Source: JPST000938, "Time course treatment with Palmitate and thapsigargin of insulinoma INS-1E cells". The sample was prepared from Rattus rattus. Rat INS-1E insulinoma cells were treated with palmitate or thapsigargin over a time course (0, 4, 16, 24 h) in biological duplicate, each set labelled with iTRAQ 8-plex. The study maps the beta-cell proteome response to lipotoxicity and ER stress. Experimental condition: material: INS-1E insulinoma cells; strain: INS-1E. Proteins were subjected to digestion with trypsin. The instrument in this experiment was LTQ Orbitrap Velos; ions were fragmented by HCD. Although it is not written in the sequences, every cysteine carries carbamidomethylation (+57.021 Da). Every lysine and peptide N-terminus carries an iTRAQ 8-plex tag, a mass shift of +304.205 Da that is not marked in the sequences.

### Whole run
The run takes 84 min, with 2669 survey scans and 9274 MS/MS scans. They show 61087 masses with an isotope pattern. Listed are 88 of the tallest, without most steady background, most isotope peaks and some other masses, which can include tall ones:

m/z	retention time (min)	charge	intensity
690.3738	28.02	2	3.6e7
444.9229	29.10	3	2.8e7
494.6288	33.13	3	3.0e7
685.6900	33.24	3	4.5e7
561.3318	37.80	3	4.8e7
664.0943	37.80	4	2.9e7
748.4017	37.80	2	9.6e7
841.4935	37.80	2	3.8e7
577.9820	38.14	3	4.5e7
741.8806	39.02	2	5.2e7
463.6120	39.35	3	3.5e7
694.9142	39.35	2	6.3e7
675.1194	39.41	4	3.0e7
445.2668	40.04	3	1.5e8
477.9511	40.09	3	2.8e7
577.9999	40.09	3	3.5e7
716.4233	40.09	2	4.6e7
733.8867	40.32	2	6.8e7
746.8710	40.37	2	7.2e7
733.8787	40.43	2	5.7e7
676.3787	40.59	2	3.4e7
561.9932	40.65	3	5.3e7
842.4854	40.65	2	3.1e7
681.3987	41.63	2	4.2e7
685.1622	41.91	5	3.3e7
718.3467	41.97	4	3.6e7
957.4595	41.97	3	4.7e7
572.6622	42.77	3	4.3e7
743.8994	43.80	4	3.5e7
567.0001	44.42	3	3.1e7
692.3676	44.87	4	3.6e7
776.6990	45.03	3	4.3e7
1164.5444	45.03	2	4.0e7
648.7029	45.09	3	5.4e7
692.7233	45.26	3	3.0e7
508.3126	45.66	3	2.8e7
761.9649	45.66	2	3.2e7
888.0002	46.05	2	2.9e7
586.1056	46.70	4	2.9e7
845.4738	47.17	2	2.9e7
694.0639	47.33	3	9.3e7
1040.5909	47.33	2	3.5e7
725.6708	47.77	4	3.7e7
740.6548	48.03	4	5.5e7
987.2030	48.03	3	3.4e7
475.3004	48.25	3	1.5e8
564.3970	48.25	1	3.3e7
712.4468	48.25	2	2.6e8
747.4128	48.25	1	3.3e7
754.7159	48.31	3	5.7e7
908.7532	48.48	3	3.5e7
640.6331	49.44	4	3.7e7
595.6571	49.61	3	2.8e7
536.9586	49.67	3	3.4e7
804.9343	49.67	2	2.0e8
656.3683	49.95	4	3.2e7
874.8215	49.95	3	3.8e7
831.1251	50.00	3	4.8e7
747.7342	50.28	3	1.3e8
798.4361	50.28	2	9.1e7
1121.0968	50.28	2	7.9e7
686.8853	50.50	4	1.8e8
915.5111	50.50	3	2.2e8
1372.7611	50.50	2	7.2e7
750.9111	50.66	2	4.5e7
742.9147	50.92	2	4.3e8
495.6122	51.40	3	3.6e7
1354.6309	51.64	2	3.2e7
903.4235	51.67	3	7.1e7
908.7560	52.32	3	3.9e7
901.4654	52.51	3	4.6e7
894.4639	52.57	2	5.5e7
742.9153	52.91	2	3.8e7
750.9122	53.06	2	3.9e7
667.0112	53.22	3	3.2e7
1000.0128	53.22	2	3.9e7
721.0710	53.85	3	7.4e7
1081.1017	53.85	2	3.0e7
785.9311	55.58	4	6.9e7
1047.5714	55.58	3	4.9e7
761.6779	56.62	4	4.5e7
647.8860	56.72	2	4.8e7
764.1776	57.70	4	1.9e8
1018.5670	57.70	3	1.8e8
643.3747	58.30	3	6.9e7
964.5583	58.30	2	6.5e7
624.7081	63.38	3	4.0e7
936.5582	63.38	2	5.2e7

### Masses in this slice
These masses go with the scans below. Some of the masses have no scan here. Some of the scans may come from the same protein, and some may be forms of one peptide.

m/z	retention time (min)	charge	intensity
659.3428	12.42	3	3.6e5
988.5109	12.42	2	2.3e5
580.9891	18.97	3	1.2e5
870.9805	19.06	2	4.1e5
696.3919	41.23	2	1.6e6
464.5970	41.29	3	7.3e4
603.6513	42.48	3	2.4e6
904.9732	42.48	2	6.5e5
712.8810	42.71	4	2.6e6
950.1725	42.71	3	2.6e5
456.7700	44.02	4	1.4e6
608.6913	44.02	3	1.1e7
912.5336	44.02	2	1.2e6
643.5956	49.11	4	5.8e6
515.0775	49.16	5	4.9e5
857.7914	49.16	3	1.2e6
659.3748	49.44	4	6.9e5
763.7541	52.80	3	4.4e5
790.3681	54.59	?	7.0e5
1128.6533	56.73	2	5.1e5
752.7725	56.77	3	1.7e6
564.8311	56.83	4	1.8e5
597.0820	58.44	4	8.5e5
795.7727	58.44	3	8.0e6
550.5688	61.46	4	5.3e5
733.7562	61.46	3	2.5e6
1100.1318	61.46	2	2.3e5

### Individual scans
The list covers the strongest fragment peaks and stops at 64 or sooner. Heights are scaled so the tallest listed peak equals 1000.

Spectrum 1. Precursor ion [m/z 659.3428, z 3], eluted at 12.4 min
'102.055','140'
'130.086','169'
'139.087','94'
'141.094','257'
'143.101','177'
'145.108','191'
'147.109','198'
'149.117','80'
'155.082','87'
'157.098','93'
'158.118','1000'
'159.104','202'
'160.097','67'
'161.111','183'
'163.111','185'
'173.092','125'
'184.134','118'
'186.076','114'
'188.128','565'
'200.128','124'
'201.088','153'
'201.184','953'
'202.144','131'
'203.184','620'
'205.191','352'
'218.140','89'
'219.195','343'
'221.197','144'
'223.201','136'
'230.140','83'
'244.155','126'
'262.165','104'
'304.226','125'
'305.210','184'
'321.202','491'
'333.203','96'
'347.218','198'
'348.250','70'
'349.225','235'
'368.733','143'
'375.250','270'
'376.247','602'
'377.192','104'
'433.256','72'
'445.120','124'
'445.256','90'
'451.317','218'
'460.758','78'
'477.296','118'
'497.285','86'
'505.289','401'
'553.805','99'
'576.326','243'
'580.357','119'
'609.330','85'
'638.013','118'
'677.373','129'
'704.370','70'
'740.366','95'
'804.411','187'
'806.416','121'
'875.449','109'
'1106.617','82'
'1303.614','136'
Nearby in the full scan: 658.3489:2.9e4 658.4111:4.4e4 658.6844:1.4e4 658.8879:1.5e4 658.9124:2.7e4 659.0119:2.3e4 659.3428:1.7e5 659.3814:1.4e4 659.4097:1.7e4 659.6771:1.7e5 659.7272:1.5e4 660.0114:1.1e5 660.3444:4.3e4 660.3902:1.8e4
Call: AEATESAM[Oxidation]EREK (0.99)
Interpreted peaks:
m/z 102.055: immonium E
m/z 305.210: intact tag
m/z 348.250: a1
m/z 368.733: y3++
m/z 376.247: b1
m/z 433.256: y4++
m/z 451.317: y1
m/z 477.296: a2
m/z 505.289: b2
m/z 576.326: b3
m/z 580.357: y2
m/z 638.013: precursor-CH4SO+++
m/z 677.373: b4
m/z 806.416: b5
m/z 1106.617: y7-CH4SO

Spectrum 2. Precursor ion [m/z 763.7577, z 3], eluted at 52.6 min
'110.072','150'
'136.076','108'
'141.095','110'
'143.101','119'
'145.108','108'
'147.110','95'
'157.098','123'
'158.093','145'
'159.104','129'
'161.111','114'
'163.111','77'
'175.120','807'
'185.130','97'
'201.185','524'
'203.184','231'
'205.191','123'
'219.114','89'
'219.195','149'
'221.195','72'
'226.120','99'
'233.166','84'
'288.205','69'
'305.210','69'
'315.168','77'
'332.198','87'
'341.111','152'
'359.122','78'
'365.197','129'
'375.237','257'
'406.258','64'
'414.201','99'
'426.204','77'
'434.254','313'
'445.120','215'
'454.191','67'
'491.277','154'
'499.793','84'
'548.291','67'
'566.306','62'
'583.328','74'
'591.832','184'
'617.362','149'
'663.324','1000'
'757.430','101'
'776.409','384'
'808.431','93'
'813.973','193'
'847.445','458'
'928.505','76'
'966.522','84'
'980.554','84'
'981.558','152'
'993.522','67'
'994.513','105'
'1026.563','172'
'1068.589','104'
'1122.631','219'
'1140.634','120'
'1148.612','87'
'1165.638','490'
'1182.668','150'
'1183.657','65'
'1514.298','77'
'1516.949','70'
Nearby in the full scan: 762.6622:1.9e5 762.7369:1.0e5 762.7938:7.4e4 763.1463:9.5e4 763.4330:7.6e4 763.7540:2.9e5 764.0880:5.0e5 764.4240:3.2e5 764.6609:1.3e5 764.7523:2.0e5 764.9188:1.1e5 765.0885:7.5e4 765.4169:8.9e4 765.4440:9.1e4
Call: EGGDIAFIPSPQRLESIR (0.99)
Interpreted peaks:
m/z 158.093: y1-NH3
m/z 175.120: y1
m/z 185.130: int IA
m/z 219.114: int AF
m/z 226.120: int PQ
m/z 288.205: y2
m/z 305.210: intact tag
m/z 332.198: int IAF
m/z 375.237: y3
m/z 406.258: a1
m/z 434.254: b1
m/z 491.277: b2
m/z 499.793: y8++
m/z 548.291: b3
m/z 566.306: int PSPQR
m/z 583.328: y10-NH3++
m/z 591.832: y10++
m/z 617.362: y5
m/z 663.324: b4
m/z 757.430: y13++
m/z 776.409: b5
m/z 813.973: y14++
m/z 847.445: b6
m/z 928.505: y17++
m/z 966.522: a7
m/z 980.554: y8-H2O
m/z 981.558: y8-NH3
m/z 994.513: b7
m/z 1068.589: y9-NH3
m/z 1165.638: y10-NH3
m/z 1182.668: y10
m/z 1183.657: y10 13C

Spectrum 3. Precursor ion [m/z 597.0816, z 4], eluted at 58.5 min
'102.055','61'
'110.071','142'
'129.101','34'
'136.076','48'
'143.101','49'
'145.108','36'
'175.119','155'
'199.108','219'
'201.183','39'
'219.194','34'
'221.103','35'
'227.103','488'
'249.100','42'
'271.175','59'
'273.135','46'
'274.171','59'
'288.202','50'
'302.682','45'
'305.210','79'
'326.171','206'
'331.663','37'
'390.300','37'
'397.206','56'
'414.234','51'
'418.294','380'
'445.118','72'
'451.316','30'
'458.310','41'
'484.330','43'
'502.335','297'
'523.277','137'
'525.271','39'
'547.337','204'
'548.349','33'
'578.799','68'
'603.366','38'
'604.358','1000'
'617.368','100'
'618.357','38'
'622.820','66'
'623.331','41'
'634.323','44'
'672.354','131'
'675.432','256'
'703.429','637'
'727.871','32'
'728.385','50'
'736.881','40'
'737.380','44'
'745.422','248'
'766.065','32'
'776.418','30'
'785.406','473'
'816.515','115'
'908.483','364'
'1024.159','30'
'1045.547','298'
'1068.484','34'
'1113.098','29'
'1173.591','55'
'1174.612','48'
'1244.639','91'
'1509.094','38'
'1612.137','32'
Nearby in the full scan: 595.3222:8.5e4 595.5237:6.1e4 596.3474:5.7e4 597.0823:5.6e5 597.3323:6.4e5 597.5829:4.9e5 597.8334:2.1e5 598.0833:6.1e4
Call: LEGVLPEVAQHYQDTLIR (0.99)
Interpreted peaks:
m/z 102.055: immonium E
m/z 110.071: immonium H
m/z 136.076: immonium Y
m/z 175.119: y1
m/z 199.108: int PE-CO
m/z 227.103: int PE
m/z 271.175: y2-NH3
m/z 288.202: y2
m/z 305.210: intact tag
m/z 326.171: int PEV
m/z 390.300: a1
m/z 397.206: int PEVA
m/z 418.294: b1
m/z 484.330: y4-H2O
m/z 502.335: y4
m/z 523.277: y8++
m/z 525.271: int PEVAQ
m/z 547.337: b2
m/z 548.349: b2 13C
m/z 578.799: y9-NH3++
m/z 604.358: b3
m/z 617.368: y5
m/z 622.820: y10++
m/z 623.331: y10++ 13C
m/z 672.354: y11++
m/z 675.432: a4
m/z 703.429: b4
m/z 727.871: y12-H2O++
m/z 728.385: y6-NH3
m/z 736.881: y12++
m/z 737.380: y12++ 13C
m/z 745.422: y6
m/z 785.406: y13++
m/z 816.515: b5
m/z 908.483: y7
m/z 1045.547: y8
m/z 1173.591: y9
m/z 1174.612: y9 13C
m/z 1244.639: y10

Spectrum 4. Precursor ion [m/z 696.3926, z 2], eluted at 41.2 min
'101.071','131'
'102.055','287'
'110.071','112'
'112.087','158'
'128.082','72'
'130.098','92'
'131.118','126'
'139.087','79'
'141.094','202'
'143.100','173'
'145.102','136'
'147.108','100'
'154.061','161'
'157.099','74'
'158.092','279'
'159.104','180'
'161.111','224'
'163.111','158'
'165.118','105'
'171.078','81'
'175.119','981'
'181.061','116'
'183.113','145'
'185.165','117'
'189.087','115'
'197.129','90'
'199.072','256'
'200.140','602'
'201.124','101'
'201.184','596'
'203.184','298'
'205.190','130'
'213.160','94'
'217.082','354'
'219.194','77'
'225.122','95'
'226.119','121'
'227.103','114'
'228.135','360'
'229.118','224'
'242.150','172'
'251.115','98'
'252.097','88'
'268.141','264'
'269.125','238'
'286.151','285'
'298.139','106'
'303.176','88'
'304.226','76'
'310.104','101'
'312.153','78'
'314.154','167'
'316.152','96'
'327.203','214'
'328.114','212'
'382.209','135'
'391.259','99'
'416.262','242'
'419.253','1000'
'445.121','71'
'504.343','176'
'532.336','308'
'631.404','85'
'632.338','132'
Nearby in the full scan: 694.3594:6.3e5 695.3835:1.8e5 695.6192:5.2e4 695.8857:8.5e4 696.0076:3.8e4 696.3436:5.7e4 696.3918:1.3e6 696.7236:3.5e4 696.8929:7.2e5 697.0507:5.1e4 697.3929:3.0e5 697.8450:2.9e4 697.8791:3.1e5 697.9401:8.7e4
Call: NLVESELQR (0.99)
Interpreted peaks:
m/z 101.071: immonium Q
m/z 102.055: immonium E
m/z 112.087: immonium R-NH3
m/z 158.092: y1-NH3
m/z 175.119: y1
m/z 286.151: y2-NH3
m/z 298.139: int VES-H2O
m/z 303.176: y2
m/z 316.152: int VES
m/z 391.259: a1
m/z 416.262: y3
m/z 419.253: b1
m/z 504.343: a2
m/z 532.336: b2
m/z 631.404: b3
m/z 632.338: y5

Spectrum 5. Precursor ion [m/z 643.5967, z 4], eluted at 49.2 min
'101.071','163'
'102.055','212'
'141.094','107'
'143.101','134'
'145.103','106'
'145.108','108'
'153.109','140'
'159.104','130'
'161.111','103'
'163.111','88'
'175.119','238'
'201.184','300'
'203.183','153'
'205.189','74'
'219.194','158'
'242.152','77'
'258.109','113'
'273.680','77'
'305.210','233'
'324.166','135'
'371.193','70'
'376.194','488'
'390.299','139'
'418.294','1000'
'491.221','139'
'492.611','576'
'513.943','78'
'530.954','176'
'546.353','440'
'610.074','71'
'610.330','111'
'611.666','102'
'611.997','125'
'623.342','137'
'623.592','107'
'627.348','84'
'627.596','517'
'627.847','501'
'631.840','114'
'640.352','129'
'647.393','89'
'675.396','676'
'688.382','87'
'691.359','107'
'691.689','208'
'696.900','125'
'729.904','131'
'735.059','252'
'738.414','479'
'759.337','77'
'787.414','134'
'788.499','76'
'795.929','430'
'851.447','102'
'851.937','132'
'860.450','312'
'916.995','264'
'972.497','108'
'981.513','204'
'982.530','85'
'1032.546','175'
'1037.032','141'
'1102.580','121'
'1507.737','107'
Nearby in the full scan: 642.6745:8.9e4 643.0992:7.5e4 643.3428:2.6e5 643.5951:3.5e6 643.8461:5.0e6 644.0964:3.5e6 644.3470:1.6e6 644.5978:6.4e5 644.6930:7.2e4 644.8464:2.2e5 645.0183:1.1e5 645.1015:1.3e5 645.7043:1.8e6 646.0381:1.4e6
Call: IQELEDM[Oxidation]LAKERDNSR (0.99)
Interpreted peaks:
m/z 101.071: immonium Q
m/z 102.055: immonium E
m/z 175.119: y1
m/z 305.210: intact tag
m/z 324.166: y5++
m/z 371.193: int QEL
m/z 376.194: y3
m/z 390.299: a1
m/z 418.294: b1
m/z 491.221: y4
m/z 513.943: y10+++
m/z 546.353: b2
m/z 627.596: precursor-CH4SO++++
m/z 627.847: precursor-CH4SO++++ 13C
m/z 631.840: y8-NH3++
m/z 640.352: y8++
m/z 647.393: a3
m/z 675.396: b3
m/z 688.382: y9-NH3++
m/z 696.900: y9++
m/z 759.337: y6-NH3
m/z 1032.546: b6

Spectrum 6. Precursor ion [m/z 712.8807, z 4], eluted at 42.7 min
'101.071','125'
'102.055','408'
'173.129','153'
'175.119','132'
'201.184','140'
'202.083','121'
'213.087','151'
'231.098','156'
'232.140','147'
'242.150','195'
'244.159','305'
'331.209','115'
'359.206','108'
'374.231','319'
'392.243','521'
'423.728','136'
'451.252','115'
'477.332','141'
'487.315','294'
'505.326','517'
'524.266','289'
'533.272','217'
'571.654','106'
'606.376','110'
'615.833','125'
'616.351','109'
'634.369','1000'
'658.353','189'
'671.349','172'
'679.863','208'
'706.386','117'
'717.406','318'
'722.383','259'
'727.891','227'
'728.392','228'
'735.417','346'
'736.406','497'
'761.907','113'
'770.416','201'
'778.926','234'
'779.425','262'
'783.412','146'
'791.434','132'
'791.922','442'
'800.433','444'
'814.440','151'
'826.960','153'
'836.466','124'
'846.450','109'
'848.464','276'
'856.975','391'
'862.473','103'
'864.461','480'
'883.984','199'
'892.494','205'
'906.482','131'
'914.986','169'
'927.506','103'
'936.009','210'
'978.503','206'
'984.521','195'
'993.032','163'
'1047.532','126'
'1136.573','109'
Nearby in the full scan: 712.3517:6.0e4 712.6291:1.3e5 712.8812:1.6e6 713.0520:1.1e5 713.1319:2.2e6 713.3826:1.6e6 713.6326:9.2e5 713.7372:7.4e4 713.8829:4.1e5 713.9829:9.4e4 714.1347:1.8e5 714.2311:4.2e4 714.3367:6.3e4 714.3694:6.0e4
Call: SLETENSALQLQVTEREEVRGR (0.99)
Interpreted peaks:
m/z 101.071: immonium Q
m/z 102.055: immonium E
m/z 175.119: y1
m/z 202.083: int NS
m/z 213.087: int ET-H2O
m/z 231.098: int ET
m/z 232.140: y2
m/z 242.150: int LQ
m/z 244.159: y4++
m/z 392.243: b1
m/z 451.252: y7++
m/z 477.332: a2
m/z 487.315: y4
m/z 505.326: b2
m/z 571.654: y14+++
m/z 606.376: a3
m/z 615.833: y10++
m/z 616.351: y5
m/z 634.369: b3
m/z 671.349: y11-NH3++
m/z 679.863: y11++
m/z 717.406: b4-H2O
m/z 727.891: y12-NH3++
m/z 728.392: y12-NH3++ 13C
m/z 735.417: b4
m/z 736.406: y12++
m/z 791.434: y13-H2O++
m/z 791.922: y13-NH3++
m/z 800.433: y13++
m/z 836.466: a5
m/z 846.450: b5-H2O
m/z 848.464: y14-NH3++
m/z 856.975: y14++
m/z 864.461: b5
m/z 883.984: y15-NH3++
m/z 892.494: y15++
m/z 927.506: y16-NH3++
m/z 936.009: y16++
m/z 978.503: b6
m/z 984.521: y17-NH3++
m/z 993.032: y17++
m/z 1047.532: b7-H2O
m/z 1136.573: b8

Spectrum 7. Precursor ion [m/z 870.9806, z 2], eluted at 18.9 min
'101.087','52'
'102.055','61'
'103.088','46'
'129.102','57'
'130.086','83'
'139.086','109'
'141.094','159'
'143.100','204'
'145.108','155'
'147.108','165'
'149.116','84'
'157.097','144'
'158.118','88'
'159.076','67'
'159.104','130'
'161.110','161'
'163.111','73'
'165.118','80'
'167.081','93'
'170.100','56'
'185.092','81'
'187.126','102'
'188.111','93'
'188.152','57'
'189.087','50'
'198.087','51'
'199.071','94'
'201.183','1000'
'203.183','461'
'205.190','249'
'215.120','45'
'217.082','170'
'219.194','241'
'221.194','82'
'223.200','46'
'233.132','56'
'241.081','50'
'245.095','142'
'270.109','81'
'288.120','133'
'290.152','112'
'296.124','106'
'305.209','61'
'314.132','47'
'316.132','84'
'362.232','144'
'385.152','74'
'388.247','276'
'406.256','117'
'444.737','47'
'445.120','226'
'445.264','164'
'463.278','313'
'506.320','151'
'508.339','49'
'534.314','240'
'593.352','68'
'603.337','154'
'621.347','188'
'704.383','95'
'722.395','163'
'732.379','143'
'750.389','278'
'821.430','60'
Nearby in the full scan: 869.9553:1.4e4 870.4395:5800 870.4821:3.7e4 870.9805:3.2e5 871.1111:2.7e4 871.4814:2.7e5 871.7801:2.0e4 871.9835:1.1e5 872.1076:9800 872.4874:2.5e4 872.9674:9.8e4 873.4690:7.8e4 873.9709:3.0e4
Call: TGASEAVPSEGK (0.99)
Interpreted peaks:
m/z 102.055: immonium E
m/z 270.109: int ASE-H2O
m/z 288.120: int ASE
m/z 296.124: int PSE-H2O
m/z 305.209: intact tag
m/z 314.132: int PSE
m/z 406.256: b1
m/z 445.264: b2-H2O
m/z 463.278: b2
m/z 506.320: a3
m/z 508.339: y2
m/z 534.314: b3
m/z 593.352: a4
m/z 603.337: b4-H2O
m/z 621.347: b4
m/z 722.395: a5
m/z 732.379: b5-H2O
m/z 750.389: b5
m/z 821.430: b6

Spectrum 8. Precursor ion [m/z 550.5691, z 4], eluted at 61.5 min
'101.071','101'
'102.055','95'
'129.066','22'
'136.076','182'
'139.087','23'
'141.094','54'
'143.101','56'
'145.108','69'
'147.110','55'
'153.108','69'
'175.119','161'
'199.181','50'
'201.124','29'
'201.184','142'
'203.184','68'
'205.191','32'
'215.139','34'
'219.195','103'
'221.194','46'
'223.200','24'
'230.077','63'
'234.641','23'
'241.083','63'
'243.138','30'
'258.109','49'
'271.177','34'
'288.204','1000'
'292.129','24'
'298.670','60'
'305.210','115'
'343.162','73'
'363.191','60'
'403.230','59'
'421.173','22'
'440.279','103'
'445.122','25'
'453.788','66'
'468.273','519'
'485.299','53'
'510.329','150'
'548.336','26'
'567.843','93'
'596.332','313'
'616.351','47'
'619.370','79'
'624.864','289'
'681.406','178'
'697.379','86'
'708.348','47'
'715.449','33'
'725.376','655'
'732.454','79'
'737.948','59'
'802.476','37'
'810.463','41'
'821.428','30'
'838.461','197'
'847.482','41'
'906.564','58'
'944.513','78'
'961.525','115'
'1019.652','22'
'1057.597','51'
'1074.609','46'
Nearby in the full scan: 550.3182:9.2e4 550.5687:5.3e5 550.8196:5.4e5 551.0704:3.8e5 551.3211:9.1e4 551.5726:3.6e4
Call: YQELINDIAKDIR (0.99)
Interpreted peaks:
m/z 101.071: immonium Q
m/z 102.055: immonium E
m/z 136.076: immonium Y
m/z 175.119: y1
m/z 215.139: int EL-CO
m/z 230.077: int ND
m/z 243.138: int EL
m/z 258.109: int QE
m/z 271.177: y2-NH3
m/z 288.204: y2
m/z 305.210: intact tag
m/z 343.162: int IND
m/z 403.230: y3
m/z 440.279: a1
m/z 453.788: y5++
m/z 468.273: b1
m/z 510.329: y6++
m/z 548.336: int KD
m/z 567.843: y7++
m/z 596.332: b2
m/z 616.351: y8-NH3++
m/z 619.370: int AKD
m/z 624.864: y8++
m/z 681.406: y9++
m/z 697.379: a3
m/z 708.348: b3-NH3
m/z 725.376: b3
m/z 732.454: int DIAK
m/z 737.948: y10++
m/z 802.476: y11++
m/z 810.463: a4
m/z 821.428: b4-NH3
m/z 838.461: b4
m/z 906.564: y5
m/z 1019.652: y6

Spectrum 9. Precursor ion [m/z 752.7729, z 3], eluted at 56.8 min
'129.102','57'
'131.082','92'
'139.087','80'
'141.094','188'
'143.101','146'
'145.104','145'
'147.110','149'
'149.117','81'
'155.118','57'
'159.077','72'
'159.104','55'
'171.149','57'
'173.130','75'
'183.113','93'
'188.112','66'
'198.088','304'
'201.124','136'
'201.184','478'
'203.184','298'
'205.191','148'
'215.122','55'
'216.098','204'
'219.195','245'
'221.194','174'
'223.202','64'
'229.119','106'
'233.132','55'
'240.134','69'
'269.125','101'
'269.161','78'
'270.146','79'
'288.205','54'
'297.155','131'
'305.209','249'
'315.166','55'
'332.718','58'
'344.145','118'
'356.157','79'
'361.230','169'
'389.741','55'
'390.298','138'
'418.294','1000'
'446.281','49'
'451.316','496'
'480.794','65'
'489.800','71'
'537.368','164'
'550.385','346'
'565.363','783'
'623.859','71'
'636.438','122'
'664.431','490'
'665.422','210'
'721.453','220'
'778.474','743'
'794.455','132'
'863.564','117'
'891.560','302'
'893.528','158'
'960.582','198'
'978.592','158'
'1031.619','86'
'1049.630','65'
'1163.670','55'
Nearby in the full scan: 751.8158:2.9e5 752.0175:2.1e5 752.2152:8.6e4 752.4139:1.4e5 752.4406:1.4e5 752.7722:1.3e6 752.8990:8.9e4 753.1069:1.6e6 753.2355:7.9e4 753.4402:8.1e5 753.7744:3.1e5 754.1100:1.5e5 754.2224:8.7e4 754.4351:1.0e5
Call: IFVGGLSANTVVEDVK (0.99)
Interpreted peaks:
m/z 131.082: int SA-CO
m/z 159.077: int SA
m/z 173.130: int LS-CO
m/z 183.113: int LS-H2O
m/z 198.088: int NT-H2O
m/z 201.124: int LS
m/z 216.098: int NT
m/z 229.119: int VE
m/z 297.155: int NTV-H2O
m/z 305.209: intact tag
m/z 315.166: int NTV
m/z 344.145: int VED
m/z 390.298: a1
m/z 418.294: b1
m/z 451.316: y1
m/z 537.368: a2
m/z 550.385: y2
m/z 565.363: b2
m/z 636.438: a3
m/z 664.431: b3
m/z 721.453: b4
m/z 778.474: b5
m/z 794.455: y4
m/z 863.564: a6
m/z 891.560: b6
m/z 893.528: y5
m/z 960.582: b7-H2O
m/z 978.592: b7
m/z 1031.619: b8-H2O
m/z 1049.630: b8
m/z 1163.670: b9

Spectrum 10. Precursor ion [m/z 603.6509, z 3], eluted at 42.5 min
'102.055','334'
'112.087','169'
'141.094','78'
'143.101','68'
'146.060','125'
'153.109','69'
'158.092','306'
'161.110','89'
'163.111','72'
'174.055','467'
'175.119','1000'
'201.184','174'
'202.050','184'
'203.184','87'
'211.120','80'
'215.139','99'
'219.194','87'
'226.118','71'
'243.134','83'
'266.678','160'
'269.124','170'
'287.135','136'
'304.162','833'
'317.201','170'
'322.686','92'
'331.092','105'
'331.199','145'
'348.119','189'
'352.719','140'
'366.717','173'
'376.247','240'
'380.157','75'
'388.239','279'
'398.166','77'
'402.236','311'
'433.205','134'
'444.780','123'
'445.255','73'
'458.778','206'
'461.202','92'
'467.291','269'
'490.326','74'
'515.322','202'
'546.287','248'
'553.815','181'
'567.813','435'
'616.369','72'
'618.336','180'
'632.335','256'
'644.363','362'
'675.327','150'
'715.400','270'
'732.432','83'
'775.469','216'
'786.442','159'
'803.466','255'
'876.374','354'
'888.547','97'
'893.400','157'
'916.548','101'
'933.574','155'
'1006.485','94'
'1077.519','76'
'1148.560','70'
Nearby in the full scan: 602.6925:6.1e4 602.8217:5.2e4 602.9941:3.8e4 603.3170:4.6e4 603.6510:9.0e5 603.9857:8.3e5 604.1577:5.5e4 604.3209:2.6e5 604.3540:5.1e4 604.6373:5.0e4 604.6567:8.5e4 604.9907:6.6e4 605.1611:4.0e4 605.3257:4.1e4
Call: AREAAIW[Dioxidation]ELEER (0.90)
Interpreted peaks:
m/z 102.055: immonium E
m/z 112.087: immonium R-NH3
m/z 158.092: y1-NH3
m/z 175.119: y1
m/z 215.139: int EL-CO
m/z 243.134: int EL
m/z 266.678: b2++
m/z 287.135: y2-NH3
m/z 304.162: y2
m/z 322.686: b3-NH3++
m/z 331.199: b3++
m/z 348.119: int W[Dioxidation]E
m/z 366.717: b4++
m/z 376.247: b1
m/z 402.236: b5++
m/z 433.205: y3
m/z 458.778: b6++
m/z 461.202: int IW[Dioxidation]E
m/z 515.322: b2-NH3
m/z 546.287: y4
m/z 567.813: b7++
m/z 632.335: b8++
m/z 644.363: b3-NH3
m/z 675.327: y5
m/z 715.400: b4-NH3
m/z 732.432: b4
m/z 775.469: a5
m/z 786.442: b5-NH3
m/z 803.466: b5
m/z 876.374: y6-NH3
m/z 888.547: a6
m/z 893.400: y6
m/z 916.548: b6
m/z 1006.485: y7
m/z 1077.519: y8
m/z 1148.560: y9

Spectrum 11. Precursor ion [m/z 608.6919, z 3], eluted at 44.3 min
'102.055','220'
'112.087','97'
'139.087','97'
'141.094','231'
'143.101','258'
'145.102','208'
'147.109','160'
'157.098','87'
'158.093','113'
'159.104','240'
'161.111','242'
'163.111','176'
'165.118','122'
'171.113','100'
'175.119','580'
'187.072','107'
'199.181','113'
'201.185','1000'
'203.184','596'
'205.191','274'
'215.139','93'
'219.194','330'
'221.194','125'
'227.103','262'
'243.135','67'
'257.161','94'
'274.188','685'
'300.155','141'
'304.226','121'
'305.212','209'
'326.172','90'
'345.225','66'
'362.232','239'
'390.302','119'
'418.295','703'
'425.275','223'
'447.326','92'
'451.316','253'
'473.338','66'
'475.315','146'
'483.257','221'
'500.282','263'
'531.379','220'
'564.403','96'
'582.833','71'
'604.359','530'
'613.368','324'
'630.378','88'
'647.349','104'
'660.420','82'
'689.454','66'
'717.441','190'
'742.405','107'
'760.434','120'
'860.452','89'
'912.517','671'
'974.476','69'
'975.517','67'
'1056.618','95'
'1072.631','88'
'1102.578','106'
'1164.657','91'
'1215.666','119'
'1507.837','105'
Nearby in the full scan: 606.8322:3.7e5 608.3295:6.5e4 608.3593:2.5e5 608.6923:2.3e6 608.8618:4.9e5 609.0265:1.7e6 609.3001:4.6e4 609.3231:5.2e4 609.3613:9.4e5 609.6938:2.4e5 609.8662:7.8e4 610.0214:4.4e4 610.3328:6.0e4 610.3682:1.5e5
Call: LLEGEEERLK (0.99)
Interpreted peaks:
m/z 102.055: immonium E
m/z 112.087: immonium R-NH3
m/z 274.188: y2-NH3++
m/z 300.155: int LEG
m/z 305.212: intact tag
m/z 390.302: a1
m/z 418.295: b1
m/z 425.275: y4++
m/z 451.316: y1
m/z 531.379: b2
m/z 564.403: y2
m/z 582.833: y7++
m/z 647.349: y8++
m/z 660.420: b3
m/z 689.454: a4
m/z 717.441: b4
m/z 975.517: b6
m/z 1164.657: y7

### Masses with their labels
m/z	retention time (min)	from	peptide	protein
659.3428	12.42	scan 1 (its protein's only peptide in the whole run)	AEATESAM[Oxidation]EREK	Hnrnpa2b1 (rests on one peptide)
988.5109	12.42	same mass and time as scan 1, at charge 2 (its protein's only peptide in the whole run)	AEATESAM[Oxidation]EREK	Hnrnpa2b1 (rests on one peptide)
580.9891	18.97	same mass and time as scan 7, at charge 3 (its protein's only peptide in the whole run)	TGASEAVPSEGK	Chga (rests on one peptide)
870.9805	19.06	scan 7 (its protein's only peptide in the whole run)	TGASEAVPSEGK	Chga (rests on one peptide)
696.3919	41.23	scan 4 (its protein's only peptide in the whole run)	NLVESELQR	Cc2d1a (rests on one peptide)
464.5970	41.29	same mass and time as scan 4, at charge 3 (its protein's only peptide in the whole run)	NLVESELQR	Cc2d1a (rests on one peptide)
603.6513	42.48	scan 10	AREAAIW[Dioxidation]ELEER	Slk
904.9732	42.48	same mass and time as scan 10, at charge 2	AREAAIW[Dioxidation]ELEER	Slk
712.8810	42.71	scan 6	SLETENSALQLQVTEREEVRGR	Lmnb1
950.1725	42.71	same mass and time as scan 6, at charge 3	SLETENSALQLQVTEREEVRGR	Lmnb1
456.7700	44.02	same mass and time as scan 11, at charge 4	LLEGEEERLK	Lmnb1
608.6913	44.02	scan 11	LLEGEEERLK	Lmnb1
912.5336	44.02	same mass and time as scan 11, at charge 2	LLEGEEERLK	Lmnb1
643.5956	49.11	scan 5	IQELEDM[Oxidation]LAKERDNSR	Lmnb1
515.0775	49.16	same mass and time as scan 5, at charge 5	IQELEDM[Oxidation]LAKERDNSR	Lmnb1
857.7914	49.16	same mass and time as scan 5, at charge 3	IQELEDM[Oxidation]LAKERDNSR	Lmnb1
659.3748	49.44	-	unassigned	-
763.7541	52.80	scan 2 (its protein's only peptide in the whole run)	EGGDIAFIPSPQRLESIR	Cacnb3 (rests on one peptide)
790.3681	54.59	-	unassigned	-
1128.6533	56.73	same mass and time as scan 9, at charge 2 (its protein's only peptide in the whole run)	IFVGGLSANTVVEDVK	Msi2 (rests on one peptide)
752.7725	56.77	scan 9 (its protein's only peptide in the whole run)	IFVGGLSANTVVEDVK	Msi2 (rests on one peptide)
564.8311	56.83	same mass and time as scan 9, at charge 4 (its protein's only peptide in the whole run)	IFVGGLSANTVVEDVK	Msi2 (rests on one peptide)
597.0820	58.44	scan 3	LEGVLPEVAQHYQDTLIR	Iqgap1
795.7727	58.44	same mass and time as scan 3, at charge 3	LEGVLPEVAQHYQDTLIR	Iqgap1
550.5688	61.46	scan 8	YQELINDIAKDIR	Iqgap1
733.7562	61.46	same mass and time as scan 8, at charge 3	YQELINDIAKDIR	Iqgap1
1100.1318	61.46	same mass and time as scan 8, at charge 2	YQELINDIAKDIR	Iqgap1

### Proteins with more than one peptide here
- Scans 3 and 8: 2 peptides of IQ motif containing GTPase activating protein 1 (Iqgap1, A0A8I6AJK7, Rattus norvegicus). These scans cover residues 687-704 and 1597-1609 of its 1776 residues.
- Scans 5, 6 and 11: 3 peptides of Lamin-B1 (Lmnb1, P70615, Rattus norvegicus). These scans cover residues 52-73, 321-336 and 380-389 of its 587 residues.